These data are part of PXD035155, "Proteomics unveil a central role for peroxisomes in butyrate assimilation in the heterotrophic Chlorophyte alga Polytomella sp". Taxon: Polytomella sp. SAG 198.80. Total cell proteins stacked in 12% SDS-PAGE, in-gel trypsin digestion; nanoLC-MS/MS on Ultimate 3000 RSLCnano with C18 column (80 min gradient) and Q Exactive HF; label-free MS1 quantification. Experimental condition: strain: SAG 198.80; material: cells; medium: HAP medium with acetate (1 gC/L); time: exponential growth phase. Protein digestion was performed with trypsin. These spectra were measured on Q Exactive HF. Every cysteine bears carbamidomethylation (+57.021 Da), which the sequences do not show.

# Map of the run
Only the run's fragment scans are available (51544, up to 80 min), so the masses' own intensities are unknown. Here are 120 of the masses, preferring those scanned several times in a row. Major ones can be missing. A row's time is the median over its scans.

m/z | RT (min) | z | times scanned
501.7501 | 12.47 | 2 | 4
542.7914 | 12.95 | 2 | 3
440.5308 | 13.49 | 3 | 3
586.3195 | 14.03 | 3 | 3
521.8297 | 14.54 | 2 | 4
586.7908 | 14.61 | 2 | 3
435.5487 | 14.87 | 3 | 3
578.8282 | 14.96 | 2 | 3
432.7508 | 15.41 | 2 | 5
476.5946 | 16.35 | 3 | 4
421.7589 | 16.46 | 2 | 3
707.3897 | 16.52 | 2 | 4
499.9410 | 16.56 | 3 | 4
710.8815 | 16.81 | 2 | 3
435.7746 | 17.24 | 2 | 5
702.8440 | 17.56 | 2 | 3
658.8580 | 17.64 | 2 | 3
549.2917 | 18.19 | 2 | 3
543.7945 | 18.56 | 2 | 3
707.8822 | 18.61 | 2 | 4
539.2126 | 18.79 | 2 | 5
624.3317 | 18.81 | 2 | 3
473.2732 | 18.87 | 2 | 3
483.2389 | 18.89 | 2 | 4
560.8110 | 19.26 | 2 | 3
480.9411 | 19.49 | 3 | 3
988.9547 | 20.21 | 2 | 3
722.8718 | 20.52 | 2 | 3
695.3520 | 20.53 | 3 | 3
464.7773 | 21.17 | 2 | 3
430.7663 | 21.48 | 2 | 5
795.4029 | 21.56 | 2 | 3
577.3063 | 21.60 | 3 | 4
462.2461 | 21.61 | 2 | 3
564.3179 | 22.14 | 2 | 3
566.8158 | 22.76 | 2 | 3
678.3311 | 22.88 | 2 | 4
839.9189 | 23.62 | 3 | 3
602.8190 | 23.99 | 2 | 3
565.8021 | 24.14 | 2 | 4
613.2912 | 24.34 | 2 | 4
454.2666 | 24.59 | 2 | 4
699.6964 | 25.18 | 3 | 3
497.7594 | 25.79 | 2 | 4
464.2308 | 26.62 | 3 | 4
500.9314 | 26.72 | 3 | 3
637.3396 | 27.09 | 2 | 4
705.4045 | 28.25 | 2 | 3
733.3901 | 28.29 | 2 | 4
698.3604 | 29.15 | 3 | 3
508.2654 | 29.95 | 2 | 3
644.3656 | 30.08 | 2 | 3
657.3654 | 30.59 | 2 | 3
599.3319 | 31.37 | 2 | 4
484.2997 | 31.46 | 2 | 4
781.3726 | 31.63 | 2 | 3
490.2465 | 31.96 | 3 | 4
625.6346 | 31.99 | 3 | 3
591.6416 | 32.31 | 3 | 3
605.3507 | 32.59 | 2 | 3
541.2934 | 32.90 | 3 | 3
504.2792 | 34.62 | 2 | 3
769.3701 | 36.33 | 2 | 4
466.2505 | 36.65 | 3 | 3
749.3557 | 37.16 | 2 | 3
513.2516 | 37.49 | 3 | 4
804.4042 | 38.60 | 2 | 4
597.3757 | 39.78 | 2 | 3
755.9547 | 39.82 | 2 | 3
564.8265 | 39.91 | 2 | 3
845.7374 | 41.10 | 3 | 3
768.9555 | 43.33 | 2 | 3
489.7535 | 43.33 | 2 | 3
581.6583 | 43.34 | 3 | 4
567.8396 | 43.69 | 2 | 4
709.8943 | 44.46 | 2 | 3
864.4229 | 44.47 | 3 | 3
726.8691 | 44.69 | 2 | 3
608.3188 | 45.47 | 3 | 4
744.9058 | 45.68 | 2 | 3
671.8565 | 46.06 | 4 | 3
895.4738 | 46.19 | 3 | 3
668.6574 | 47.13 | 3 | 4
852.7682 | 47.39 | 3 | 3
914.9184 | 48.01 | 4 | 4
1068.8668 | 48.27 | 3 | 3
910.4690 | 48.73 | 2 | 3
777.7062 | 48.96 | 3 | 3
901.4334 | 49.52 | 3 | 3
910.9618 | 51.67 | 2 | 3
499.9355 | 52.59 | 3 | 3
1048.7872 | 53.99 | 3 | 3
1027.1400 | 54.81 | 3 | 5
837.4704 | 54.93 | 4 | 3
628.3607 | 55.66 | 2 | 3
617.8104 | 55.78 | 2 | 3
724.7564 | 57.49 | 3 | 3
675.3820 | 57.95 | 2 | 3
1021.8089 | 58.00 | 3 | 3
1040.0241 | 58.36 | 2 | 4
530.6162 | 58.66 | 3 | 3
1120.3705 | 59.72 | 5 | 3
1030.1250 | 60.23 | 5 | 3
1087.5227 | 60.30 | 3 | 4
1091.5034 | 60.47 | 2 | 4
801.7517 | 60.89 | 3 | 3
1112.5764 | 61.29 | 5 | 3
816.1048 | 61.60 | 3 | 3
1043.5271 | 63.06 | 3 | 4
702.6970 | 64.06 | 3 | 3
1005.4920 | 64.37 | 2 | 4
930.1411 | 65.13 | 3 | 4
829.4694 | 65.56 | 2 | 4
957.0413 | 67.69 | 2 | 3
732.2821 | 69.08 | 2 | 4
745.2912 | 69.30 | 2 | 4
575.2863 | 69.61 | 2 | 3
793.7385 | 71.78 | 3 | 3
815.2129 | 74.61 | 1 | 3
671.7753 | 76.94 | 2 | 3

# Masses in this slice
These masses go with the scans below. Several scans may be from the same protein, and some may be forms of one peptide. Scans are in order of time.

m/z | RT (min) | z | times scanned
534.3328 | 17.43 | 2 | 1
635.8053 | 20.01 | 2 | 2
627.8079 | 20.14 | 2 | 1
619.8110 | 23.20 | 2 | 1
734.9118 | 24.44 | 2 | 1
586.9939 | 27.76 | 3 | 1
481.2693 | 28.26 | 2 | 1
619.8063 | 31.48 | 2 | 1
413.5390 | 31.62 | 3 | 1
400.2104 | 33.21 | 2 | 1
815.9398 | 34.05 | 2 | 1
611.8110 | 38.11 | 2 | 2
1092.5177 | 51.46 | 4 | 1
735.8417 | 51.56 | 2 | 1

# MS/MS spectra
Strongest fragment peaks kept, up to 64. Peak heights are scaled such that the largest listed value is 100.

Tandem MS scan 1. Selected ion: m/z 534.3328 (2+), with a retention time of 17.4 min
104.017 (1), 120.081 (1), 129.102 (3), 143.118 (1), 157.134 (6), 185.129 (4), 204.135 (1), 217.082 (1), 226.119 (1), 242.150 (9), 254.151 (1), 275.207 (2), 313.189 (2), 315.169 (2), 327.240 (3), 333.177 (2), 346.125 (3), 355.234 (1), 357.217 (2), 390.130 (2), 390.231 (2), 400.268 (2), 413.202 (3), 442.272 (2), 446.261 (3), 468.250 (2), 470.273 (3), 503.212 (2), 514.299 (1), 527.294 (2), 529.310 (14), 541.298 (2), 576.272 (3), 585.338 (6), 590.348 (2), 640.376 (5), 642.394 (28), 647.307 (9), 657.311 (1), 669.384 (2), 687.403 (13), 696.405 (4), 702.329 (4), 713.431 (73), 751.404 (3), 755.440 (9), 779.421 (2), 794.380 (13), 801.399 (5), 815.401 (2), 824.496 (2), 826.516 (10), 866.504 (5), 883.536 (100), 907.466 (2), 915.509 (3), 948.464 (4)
Putative peptide: ALGLAIERPK (prob. 99%)
Peaks accounted for: 400.268 [y3], 529.310 [y4], 642.394 [y5], 713.431 [y6], 357.217 [y6^2], 826.516 [y7], 883.536 [y8], 442.272 [y8^2], 185.129 [b2], 242.150 [b3], 355.234 [b4], 824.496 [b8], 129.102 [y1-18], 313.189 [y5-17^2], 696.405 [y6-17], 866.504 [y8-17], 157.134 [a2], 327.240 [a4], 470.273 [AIER internal]
Likely also present: ASLFANTEGR/2 at m/z 533.27, with 576.272 [y5], 647.307 [y6], 794.380 [y7], 907.466 [y8]

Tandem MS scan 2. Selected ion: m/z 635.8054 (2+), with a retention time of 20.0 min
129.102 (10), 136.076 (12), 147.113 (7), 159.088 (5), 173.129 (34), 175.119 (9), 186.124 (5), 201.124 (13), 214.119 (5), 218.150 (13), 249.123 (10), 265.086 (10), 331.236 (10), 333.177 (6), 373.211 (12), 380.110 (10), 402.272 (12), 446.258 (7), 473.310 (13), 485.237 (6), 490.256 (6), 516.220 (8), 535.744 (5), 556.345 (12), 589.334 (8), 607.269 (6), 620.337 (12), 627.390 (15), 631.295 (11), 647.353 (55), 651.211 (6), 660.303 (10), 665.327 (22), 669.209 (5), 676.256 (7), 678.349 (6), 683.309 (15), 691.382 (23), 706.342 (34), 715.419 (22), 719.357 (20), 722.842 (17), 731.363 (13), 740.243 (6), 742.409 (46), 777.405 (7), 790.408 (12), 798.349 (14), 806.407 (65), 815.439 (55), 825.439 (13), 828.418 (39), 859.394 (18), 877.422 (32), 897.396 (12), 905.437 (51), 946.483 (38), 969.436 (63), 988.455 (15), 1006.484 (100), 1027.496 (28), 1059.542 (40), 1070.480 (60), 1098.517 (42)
Putative peptide: SLTM[Dioxidation]DAM[Oxidation]AALAK (prob. 90%)
Peaks accounted for: 147.113 [y1], 218.150 [y2], 331.236 [y3], 402.272 [y4], 473.310 [y5], 620.337 [y6], 691.382 [y7], 806.407 [y8], 969.436 [y9], 1070.480 [y10], 535.744 [y10^2], 201.124 [b2], 129.102 [y1-18], 556.345 [y6-64], 742.409 [y8-64], 905.437 [y9-64], 1006.484 [y10-64], 173.129 [a2], 380.110 [TM[Dioxidation]D internal]

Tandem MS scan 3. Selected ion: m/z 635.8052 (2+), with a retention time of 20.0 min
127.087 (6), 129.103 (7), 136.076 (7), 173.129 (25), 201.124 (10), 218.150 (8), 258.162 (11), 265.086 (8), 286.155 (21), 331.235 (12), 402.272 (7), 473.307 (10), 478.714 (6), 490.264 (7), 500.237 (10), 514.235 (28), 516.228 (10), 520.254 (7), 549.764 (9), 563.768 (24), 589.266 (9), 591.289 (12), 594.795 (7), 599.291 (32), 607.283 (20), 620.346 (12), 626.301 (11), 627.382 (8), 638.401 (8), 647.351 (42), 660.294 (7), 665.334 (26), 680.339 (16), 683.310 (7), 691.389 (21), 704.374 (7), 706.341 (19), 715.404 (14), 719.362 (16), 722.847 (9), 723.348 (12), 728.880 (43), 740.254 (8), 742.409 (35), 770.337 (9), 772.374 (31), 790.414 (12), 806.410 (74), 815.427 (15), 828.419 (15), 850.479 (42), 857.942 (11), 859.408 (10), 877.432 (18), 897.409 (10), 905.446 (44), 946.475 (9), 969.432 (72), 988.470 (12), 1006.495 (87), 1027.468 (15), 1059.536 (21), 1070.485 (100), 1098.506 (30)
The same precursor as scan 2 and at about the same time. Shared peaks include scan 2's y3, y4, y5, y6, y7, y8, y9 and y10.
Putative peptide: SLTM[Dioxidation]DAM[Oxidation]AALAK (prob. 90%)
Peaks accounted for: 218.150 [y2], 331.235 [y3], 402.272 [y4], 473.307 [y5], 620.346 [y6], 691.389 [y7], 806.410 [y8], 969.432 [y9], 1070.485 [y10], 201.124 [b2], 129.103 [y1-18], 627.382 [y7-64], 742.409 [y8-64], 905.446 [y9-64], 1006.495 [y10-64], 173.129 [a2]

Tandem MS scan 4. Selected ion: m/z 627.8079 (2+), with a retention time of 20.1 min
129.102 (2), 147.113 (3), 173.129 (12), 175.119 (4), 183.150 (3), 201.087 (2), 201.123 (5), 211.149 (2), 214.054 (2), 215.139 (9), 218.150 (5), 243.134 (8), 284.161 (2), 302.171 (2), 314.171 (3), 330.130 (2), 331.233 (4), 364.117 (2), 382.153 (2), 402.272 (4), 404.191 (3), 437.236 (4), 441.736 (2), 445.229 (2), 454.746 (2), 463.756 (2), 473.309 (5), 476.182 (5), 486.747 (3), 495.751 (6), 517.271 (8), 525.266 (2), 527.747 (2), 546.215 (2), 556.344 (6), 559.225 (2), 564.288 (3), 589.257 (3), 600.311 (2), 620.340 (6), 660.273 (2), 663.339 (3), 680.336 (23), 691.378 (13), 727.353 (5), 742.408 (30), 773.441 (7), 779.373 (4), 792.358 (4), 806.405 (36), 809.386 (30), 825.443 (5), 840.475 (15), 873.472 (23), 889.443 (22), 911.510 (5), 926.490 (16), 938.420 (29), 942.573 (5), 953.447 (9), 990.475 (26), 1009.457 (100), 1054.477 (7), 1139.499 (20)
Compared with scan 3, the neutral mass is about 15.99 Da lighter. Recurring here: scan 3's b2, y2, y3, y4, y5, y6, y7 and y8. Shifted by that mass: that scan's y9 to 953.447, y10 to 1054.477.
Putative peptide: SLTM[Oxidation]DAM[Oxidation]AALAK (prob. 99%)
Peaks accounted for: 147.113 [y1], 218.150 [y2], 331.233 [y3], 402.272 [y4], 473.309 [y5], 620.340 [y6], 691.378 [y7], 806.405 [y8], 953.447 [y9], 1054.477 [y10], 527.747 [y10^2], 201.123 [b2], 302.171 [b3], 129.102 [y1-18], 556.344 [y6-64], 742.408 [y8-64], 889.443 [y9-64], 495.751 [y10-64^2], 284.161 [b3-18], 546.215 [b5-18], 173.129 [a2]
Likely also present: LEAEEYLNDR/2 at m/z 626.30, with 175.119 [y1], 243.134 [b2], 314.171 [b3], 404.191 [y3], 517.271 [y4], 680.336 [y5], 938.420 [y7], 1009.457 [y8]

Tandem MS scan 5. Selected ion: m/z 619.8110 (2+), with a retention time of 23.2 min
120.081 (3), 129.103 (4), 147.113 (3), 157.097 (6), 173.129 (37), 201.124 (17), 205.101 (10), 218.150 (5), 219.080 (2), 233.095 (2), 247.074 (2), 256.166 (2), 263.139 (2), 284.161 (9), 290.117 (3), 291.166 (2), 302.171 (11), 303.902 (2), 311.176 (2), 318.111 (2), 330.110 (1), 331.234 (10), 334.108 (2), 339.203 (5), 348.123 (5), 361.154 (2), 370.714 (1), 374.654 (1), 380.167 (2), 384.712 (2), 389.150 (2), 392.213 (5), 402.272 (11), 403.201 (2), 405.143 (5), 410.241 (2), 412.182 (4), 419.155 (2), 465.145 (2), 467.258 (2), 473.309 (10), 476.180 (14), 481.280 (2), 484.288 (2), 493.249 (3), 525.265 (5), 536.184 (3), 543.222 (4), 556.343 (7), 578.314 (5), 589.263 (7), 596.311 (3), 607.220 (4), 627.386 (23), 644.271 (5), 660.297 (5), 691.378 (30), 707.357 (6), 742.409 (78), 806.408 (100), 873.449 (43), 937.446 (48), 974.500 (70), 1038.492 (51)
Against scan 4, the neutral mass is about 15.99 Da lighter. Recurring here: that scan's b3, y1, y2, y3, y4, y5, y7 and y8. Moved by the same mass: scan 4's y9 to 937.446, y10 to 1038.492.
Putative peptide: SLTMDAM[Oxidation]AALAK (prob. 99%)
Peaks accounted for: 147.113 [y1], 218.150 [y2], 331.234 [y3], 402.272 [y4], 473.309 [y5], 691.378 [y7], 806.408 [y8], 937.446 [y9], 1038.492 [y10], 201.124 [b2], 302.171 [b3], 129.103 [y1-18], 556.343 [y6-64], 627.386 [y7-64], 742.409 [y8-64], 873.449 [y9-64], 974.500 [y10-64], 284.161 [b3-18], 173.129 [a2], 205.101 [TM-28 internal], 219.080 [AM[Oxidation] internal], 233.095 [TM internal], 247.074 [MD internal], 256.166 [AAL internal], 290.117 [AM[Oxidation]A internal], 318.111 [MDA internal], 330.110 [TMD-18 internal], 334.108 [DAM[Oxidation] internal], 348.123 [TMD internal], 361.154 [AM[Oxidation]AA internal], 403.201 [M[Oxidation]AAL internal], 405.143 [DAM[Oxidation]A internal], 465.145 [MDAM[Oxidation] internal]

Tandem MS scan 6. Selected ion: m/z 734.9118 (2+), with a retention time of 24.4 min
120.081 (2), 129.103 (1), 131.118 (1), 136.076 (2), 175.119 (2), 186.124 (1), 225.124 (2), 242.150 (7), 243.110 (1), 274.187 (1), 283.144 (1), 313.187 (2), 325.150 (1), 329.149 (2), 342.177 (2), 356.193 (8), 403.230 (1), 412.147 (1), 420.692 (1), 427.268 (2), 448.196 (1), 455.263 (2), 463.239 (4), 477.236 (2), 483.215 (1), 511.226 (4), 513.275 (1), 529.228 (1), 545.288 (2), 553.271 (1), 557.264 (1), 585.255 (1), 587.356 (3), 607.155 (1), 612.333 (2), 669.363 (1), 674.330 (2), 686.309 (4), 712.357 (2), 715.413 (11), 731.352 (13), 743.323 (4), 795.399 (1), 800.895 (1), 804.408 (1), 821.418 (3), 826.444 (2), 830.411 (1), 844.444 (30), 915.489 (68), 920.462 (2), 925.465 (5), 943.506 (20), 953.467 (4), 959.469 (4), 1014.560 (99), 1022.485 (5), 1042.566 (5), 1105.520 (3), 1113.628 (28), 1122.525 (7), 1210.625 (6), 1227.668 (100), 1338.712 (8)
Putative peptide: IQNVVAEQALVER (prob. 99%)
Peaks accounted for: 175.119 [y1], 403.230 [y3], 587.356 [y5], 715.413 [y6], 844.444 [y7], 915.489 [y8], 1014.560 [y9], 1113.628 [y10], 1227.668 [y11], 242.150 [b2], 356.193 [b3], 455.263 [b4], 826.444 [y7-18], 1338.712 [y12-17], 669.363 [y12-18^2], 225.124 [b2-17], 427.268 [a4], 243.110 [QN internal], 313.187 [NVV internal], 342.177 [QNV internal]

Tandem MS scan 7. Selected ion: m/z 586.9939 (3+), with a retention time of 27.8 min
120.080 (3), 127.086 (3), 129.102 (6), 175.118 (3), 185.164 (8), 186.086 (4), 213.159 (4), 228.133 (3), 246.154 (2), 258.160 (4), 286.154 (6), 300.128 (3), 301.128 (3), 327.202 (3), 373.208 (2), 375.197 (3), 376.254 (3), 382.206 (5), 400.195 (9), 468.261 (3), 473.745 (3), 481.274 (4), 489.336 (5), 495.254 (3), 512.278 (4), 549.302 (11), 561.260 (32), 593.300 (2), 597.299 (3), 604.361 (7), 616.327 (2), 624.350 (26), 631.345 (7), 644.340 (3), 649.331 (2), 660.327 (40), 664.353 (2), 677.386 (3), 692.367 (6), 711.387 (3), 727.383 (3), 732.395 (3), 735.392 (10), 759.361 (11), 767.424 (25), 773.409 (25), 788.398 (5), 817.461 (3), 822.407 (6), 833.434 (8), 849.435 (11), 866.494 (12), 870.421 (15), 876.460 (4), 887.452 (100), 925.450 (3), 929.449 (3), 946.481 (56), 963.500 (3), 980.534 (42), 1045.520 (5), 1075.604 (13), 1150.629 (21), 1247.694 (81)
Putative peptide: VLNANPGINVYDITKK (prob. 99%)
Peaks accounted for: 376.254 [y3], 489.336 [y4], 604.361 [y5], 767.424 [y6], 866.494 [y7], 980.534 [y8], 1150.629 [y10], 1247.694 [y11], 624.350 [y11^2], 213.159 [b2], 327.202 [b3], 512.278 [b5], 129.102 [y1-18], 963.500 [y8-17], 1075.604 [y9-18], 495.254 [b5-17], 649.331 [b7-17], 876.460 [b9-17], 185.164 [a2], 300.128 [NAN internal], 382.206 [NPGI internal], 481.274 [PGINV internal], 644.340 [PGINVY internal]
Likely also present: VWNLVGEEAR/2 at m/z 586.80, with 175.118 [y1], 246.154 [y2], 286.154 [b2], 375.197 [y3], 400.195 [b3], 561.260 [y5], 660.327 [y6], 773.409 [y7], 887.452 [y8]

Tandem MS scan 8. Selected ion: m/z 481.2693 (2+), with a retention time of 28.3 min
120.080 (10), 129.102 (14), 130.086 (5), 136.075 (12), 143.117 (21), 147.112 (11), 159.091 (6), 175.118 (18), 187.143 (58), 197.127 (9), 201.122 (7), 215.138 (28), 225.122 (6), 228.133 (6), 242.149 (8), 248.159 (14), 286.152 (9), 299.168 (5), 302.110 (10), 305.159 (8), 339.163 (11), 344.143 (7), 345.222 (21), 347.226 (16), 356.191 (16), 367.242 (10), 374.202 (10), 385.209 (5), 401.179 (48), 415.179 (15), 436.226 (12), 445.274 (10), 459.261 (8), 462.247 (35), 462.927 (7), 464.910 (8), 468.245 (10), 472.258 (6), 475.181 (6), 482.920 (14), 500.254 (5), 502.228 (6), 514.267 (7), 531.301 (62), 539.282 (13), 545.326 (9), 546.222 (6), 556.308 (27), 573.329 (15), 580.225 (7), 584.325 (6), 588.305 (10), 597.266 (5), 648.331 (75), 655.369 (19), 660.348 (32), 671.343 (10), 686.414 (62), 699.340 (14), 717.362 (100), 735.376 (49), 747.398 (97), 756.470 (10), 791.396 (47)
Putative peptide: TLVWDVTK (prob. 99%)
Peaks accounted for: 147.112 [y1], 248.159 [y2], 347.226 [y3], 648.331 [y5], 747.398 [y6], 374.202 [y6^2], 215.138 [b2], 129.102 [y1-18], 130.086 [y1-17], 197.127 [b2-18], 187.143 [a2], 472.258 [prec-18^2], 401.179 [VWD internal], 502.228 [WDVT internal], 159.091 [imm. W]

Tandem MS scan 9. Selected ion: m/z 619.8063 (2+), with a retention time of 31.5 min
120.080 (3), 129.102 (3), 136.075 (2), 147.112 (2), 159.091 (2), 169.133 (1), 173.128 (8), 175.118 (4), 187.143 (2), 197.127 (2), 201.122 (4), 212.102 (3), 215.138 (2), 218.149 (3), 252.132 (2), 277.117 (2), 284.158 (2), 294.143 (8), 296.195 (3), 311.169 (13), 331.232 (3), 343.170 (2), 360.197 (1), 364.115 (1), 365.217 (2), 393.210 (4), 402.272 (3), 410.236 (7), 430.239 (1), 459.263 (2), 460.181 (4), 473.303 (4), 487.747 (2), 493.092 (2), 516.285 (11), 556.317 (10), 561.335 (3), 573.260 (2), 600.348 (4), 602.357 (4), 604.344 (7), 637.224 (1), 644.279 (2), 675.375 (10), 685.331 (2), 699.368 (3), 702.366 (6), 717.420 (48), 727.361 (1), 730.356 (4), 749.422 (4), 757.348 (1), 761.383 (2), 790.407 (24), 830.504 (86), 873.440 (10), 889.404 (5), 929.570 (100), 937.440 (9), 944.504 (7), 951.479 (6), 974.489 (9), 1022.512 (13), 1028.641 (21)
Same precursor as scan 5, but 8 min later. A modification may sit on another residue here, which would move the fragments between the two sites. Shared peaks include scan 5's b2, y1, y2, y3, y4, y5 and y9.
Putative peptide: SLTM[Oxidation]DAMAALAK (prob. 90%)
Peaks accounted for: 147.112 [y1], 218.149 [y2], 331.232 [y3], 402.272 [y4], 473.303 [y5], 604.344 [y6], 675.375 [y7], 790.407 [y8], 937.440 [y9], 201.122 [b2], 129.102 [y1-18], 873.440 [y9-64], 974.489 [y10-64], 284.158 [b3-18], 173.128 [a2]
Likely also present: NPVVIVGSSVLR/2 at m/z 620.37, with 175.118 [y1], 212.102 [b2], 311.169 [b3], 410.236 [b4], 561.335 [y5], 717.420 [y7], 830.504 [y8], 929.570 [y9], 1028.641 [y10]

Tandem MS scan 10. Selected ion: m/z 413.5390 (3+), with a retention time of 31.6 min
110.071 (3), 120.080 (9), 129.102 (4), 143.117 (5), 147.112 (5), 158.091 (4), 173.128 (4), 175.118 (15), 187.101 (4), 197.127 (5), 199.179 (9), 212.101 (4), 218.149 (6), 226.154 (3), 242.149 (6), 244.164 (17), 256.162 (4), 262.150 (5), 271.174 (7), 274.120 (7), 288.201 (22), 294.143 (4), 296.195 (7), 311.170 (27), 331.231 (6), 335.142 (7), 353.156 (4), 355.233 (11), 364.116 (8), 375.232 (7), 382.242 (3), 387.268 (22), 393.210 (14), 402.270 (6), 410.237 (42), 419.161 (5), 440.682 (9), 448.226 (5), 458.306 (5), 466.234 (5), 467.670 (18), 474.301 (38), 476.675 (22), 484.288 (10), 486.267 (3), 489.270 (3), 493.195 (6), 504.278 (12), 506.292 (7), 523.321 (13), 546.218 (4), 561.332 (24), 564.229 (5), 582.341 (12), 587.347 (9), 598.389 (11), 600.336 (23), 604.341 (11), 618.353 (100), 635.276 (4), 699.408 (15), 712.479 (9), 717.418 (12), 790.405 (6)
Same neutral mass as scan 9, in a different charge state and at about the same time. The peaks in common include that scan's y1, y2, y3, y4, y6 and y8.
Putative peptide: SLTM[Oxidation]DAMAALAK (prob. 90%)
Peaks accounted for: 147.112 [y1], 218.149 [y2], 331.231 [y3], 402.270 [y4], 604.341 [y6], 790.405 [y8], 564.229 [b5], 129.102 [y1-18], 546.218 [b5-18], 173.128 [a2]
Likely also present: NPVVIVGSSVLR/3 at m/z 413.92, with 175.118 [y1], 212.101 [b2], 288.201 [y2], 311.170 [b3], 387.268 [y3], 410.237 [b4], 474.301 [y4], 523.321 [b5], 561.332 [y5], 618.353 [y6], 717.418 [y7]

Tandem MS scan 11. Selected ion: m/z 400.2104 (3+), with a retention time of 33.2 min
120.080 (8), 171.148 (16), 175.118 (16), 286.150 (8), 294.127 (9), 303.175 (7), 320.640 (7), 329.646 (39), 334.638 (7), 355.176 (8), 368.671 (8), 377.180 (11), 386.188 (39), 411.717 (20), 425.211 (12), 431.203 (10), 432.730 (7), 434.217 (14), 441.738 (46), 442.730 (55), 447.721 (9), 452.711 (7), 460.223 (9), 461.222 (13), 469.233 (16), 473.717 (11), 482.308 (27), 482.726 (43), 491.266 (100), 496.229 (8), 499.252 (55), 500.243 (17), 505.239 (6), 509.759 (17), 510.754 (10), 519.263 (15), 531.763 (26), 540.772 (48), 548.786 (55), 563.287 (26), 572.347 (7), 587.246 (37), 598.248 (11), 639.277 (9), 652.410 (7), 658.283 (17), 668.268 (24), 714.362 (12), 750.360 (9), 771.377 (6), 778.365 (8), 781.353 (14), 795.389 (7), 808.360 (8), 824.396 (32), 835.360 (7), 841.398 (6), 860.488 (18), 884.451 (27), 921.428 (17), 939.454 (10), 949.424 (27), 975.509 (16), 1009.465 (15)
Putative peptide: no reliable match

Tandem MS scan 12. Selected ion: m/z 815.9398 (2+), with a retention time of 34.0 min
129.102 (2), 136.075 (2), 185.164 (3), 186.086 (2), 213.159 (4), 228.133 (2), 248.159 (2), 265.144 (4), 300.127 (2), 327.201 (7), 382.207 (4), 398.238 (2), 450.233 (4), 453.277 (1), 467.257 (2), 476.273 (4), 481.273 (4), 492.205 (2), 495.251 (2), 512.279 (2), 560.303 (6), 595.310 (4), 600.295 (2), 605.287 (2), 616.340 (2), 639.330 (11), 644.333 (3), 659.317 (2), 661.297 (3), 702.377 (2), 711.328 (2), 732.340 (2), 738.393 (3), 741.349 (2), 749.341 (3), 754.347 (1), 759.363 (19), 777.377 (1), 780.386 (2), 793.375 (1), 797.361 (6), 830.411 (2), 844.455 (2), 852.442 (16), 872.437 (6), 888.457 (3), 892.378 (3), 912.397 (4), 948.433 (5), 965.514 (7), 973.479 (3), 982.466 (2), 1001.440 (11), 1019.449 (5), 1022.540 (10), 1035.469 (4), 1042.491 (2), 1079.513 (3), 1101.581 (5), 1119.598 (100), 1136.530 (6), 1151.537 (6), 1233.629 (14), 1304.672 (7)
Compared with scan 7, the neutral mass is about 128.09 Da lighter. The peaks in common include scan 7's b2, b3 and b5. Moved by the same mass: that scan's y3 to 248.159 (y2 here), y5 to 476.273 (y4 here), y6 to 639.330 (y5 here), y7 to 738.393 (y6 here), y8 to 852.442 (y7 here).
Putative peptide: VLNANPGINVYDITK (prob. 99%)
Peaks accounted for: 248.159 [y2], 476.273 [y4], 639.330 [y5], 738.393 [y6], 852.442 [y7], 965.514 [y8], 1022.540 [y9], 1119.598 [y10], 560.303 [y10^2], 1233.629 [y11], 1304.672 [y12], 213.159 [b2], 327.201 [b3], 398.238 [b4], 512.279 [b5], 129.102 [y1-18], 1101.581 [y10-18], 644.333 [y12-17^2], 495.251 [b5-17], 185.164 [a2], 186.086 [NA internal], 228.133 [LN internal], 300.127 [NAN internal], 382.207 [NPGI internal], 481.273 [PGINV internal], 492.205 [NVYD internal], 136.075 [imm. Y]

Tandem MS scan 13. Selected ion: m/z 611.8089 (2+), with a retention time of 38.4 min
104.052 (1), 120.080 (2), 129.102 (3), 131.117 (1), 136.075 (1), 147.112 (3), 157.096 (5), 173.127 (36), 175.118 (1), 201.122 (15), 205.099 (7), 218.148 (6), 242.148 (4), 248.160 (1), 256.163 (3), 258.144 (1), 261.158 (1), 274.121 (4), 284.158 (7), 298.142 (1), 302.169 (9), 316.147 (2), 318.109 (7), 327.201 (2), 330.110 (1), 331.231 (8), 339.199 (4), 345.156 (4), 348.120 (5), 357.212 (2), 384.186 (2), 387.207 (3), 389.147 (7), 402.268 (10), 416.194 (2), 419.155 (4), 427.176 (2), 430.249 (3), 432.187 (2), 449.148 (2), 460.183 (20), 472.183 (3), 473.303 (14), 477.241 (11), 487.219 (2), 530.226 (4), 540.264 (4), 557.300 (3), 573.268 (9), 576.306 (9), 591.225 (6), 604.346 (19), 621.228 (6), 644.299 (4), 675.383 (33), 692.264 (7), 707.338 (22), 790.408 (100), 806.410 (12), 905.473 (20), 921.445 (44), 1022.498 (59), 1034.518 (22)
Compared with scan 10, the neutral mass is about 15.99 Da lighter. Shared peaks include that scan's y1, y2, y3, y4, y6 and y8.
Putative peptide: SLTMDAMAALAK (prob. 99%)
Peaks accounted for: 147.112 [y1], 218.148 [y2], 331.231 [y3], 402.268 [y4], 473.303 [y5], 604.346 [y6], 675.383 [y7], 790.408 [y8], 921.445 [y9], 1022.498 [y10], 201.122 [b2], 302.169 [b3], 129.102 [y1-18], 284.158 [b3-18], 530.226 [b5-18], 173.127 [a2], 256.163 [AAL internal], 274.121 [AMA internal], 318.109 [MDA internal], 327.201 [AALA internal], 330.110 [TMD-18 internal], 345.156 [AMAA internal], 348.120 [TMD internal], 387.207 [MAAL internal], 389.147 [DAMA internal], 419.155 [TMDA internal], 449.148 [MDAM internal], 104.052 [imm. M]

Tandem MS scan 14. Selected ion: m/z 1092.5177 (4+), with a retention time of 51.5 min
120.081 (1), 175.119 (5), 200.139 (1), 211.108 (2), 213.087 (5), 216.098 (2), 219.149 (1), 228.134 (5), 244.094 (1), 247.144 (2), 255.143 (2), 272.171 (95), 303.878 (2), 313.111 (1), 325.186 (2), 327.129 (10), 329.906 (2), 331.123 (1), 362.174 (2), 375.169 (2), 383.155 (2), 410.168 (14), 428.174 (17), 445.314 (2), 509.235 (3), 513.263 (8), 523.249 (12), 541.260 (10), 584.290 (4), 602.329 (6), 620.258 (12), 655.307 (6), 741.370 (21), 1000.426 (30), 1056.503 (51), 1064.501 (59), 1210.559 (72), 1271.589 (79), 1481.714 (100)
Putative peptide: LNPDNTISETEFGWDVDHNVIFVDQPINTGFSYSKDPR (prob. 60%) / other (prob. 40%)
Peaks accounted for: 175.119 [y1], 272.171 [y2], 602.329 [y5], 1056.503 [y9], 1271.589 [y11], 1481.714 [y13], 741.370 [y13^2], 228.134 [b2], 325.186 [b3], 655.307 [b6], 255.143 [y2-17], 211.108 [b2-17], 200.139 [a2], 213.087 [PD internal], 216.098 [NT internal], 219.149 [FV-28 internal], 244.094 [DQ internal], 247.144 [FV internal], 313.111 [DNT-18 internal], 327.129 [NPD internal], 331.123 [DNT internal], 428.174 [PDNT internal], 541.260 [PDNTI internal], 120.081 [imm. F]

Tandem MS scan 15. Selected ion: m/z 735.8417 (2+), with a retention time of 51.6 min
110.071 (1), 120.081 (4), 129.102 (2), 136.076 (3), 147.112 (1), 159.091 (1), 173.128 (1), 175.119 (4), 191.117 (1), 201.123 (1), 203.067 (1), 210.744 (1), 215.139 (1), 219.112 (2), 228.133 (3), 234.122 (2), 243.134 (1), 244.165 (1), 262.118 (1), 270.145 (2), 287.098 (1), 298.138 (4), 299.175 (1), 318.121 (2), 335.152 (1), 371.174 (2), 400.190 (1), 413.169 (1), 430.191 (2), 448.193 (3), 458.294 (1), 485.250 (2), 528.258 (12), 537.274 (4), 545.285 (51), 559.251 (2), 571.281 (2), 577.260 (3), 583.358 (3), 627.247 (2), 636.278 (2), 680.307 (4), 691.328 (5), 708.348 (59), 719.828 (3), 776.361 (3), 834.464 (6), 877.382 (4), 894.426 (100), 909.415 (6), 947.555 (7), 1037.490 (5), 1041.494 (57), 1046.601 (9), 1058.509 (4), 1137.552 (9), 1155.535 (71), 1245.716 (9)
Putative peptide: DSINFWYPLCR (prob. 99%)
Peaks accounted for: 175.119 [y1], 335.152 [y2], 545.285 [y4], 708.348 [y5], 894.426 [y6], 1041.494 [y7], 1155.535 [y8], 203.067 [b2], 430.191 [b4], 577.260 [b5], 318.121 [y2-17], 528.258 [y4-17], 298.138 [b3-18], 413.169 [b4-17], 559.251 [b5-18], 173.128 [SI-28 internal], 201.123 [SI internal], 228.133 [IN internal], 234.122 [NF-28 internal], 262.118 [NF internal], 371.174 [PLC internal], 448.193 [NFW internal], 120.081 [imm. F], 136.076 [imm. Y], 159.091 [imm. W]

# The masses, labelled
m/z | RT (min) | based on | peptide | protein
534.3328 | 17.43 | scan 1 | ALGLAIERPK | Citrate synthase (A0A6U0X887)
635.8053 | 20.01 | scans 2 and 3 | SLTM[Dioxidation]DAM[Oxidation]AALAK | Citrate synthase (A0A6U0X887)
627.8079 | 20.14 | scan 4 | SLTM[Oxidation]DAM[Oxidation]AALAK | Citrate synthase (A0A6U0X887)
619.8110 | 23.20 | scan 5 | SLTMDAM[Oxidation]AALAK | Citrate synthase (A0A6U0X887)
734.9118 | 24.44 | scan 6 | IQNVVAEQALVER | Protein transport protein SEC31 (A0A7S0YDQ5)
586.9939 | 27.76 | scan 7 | VLNANPGINVYDITKK | Carboxypeptidase (A0A6U0XED1)
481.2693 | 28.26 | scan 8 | TLVWDVTK | Protein transport protein SEC31 (A0A7S0YDQ5)
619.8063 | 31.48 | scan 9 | SLTM[Oxidation]DAMAALAK | Citrate synthase (A0A6U0X887)
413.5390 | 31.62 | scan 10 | SLTM[Oxidation]DAMAALAK | Citrate synthase (A0A6U0X887)
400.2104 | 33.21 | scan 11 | unknown | -
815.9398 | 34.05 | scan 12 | VLNANPGINVYDITK | Carboxypeptidase (A0A6U0XED1)
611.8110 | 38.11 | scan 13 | SLTMDAMAALAK | Citrate synthase (A0A6U0X887)
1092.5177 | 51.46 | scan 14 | LNPDNTISETEFGWDVDHNVIFVDQPINTGFSYSKDPR (uncertain) | Carboxypeptidase (A0A6U0XED1), if the peptide is right
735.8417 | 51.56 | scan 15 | DSINFWYPLCR | Carboxypeptidase (A0A6U0XED1)

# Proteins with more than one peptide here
- Scans 1, 2, 3, 4, 5, 9, 10 and 13: 2 peptides of Citrate synthase (PPAR00522_LOCUS15355, A0A6U0X887, Polytomella parva). These scans cover residues 442-463 of its 463 residues.
- Scans 6 and 8: 2 peptides of Protein transport protein SEC31 (PPAR00522_LOCUS7136, A0A7S0YDQ5, Polytomella parva). These scans cover residues 297-304 and 462-474 of its 692 residues.
- Scans 7, 12 and 15: 3 peptides of Carboxypeptidase (PPAR00522_LOCUS15731, A0A6U0XED1, Polytomella parva). These scans cover residues 245-255 and 285-300 of its 534 residues. Scan 14 may belong here too.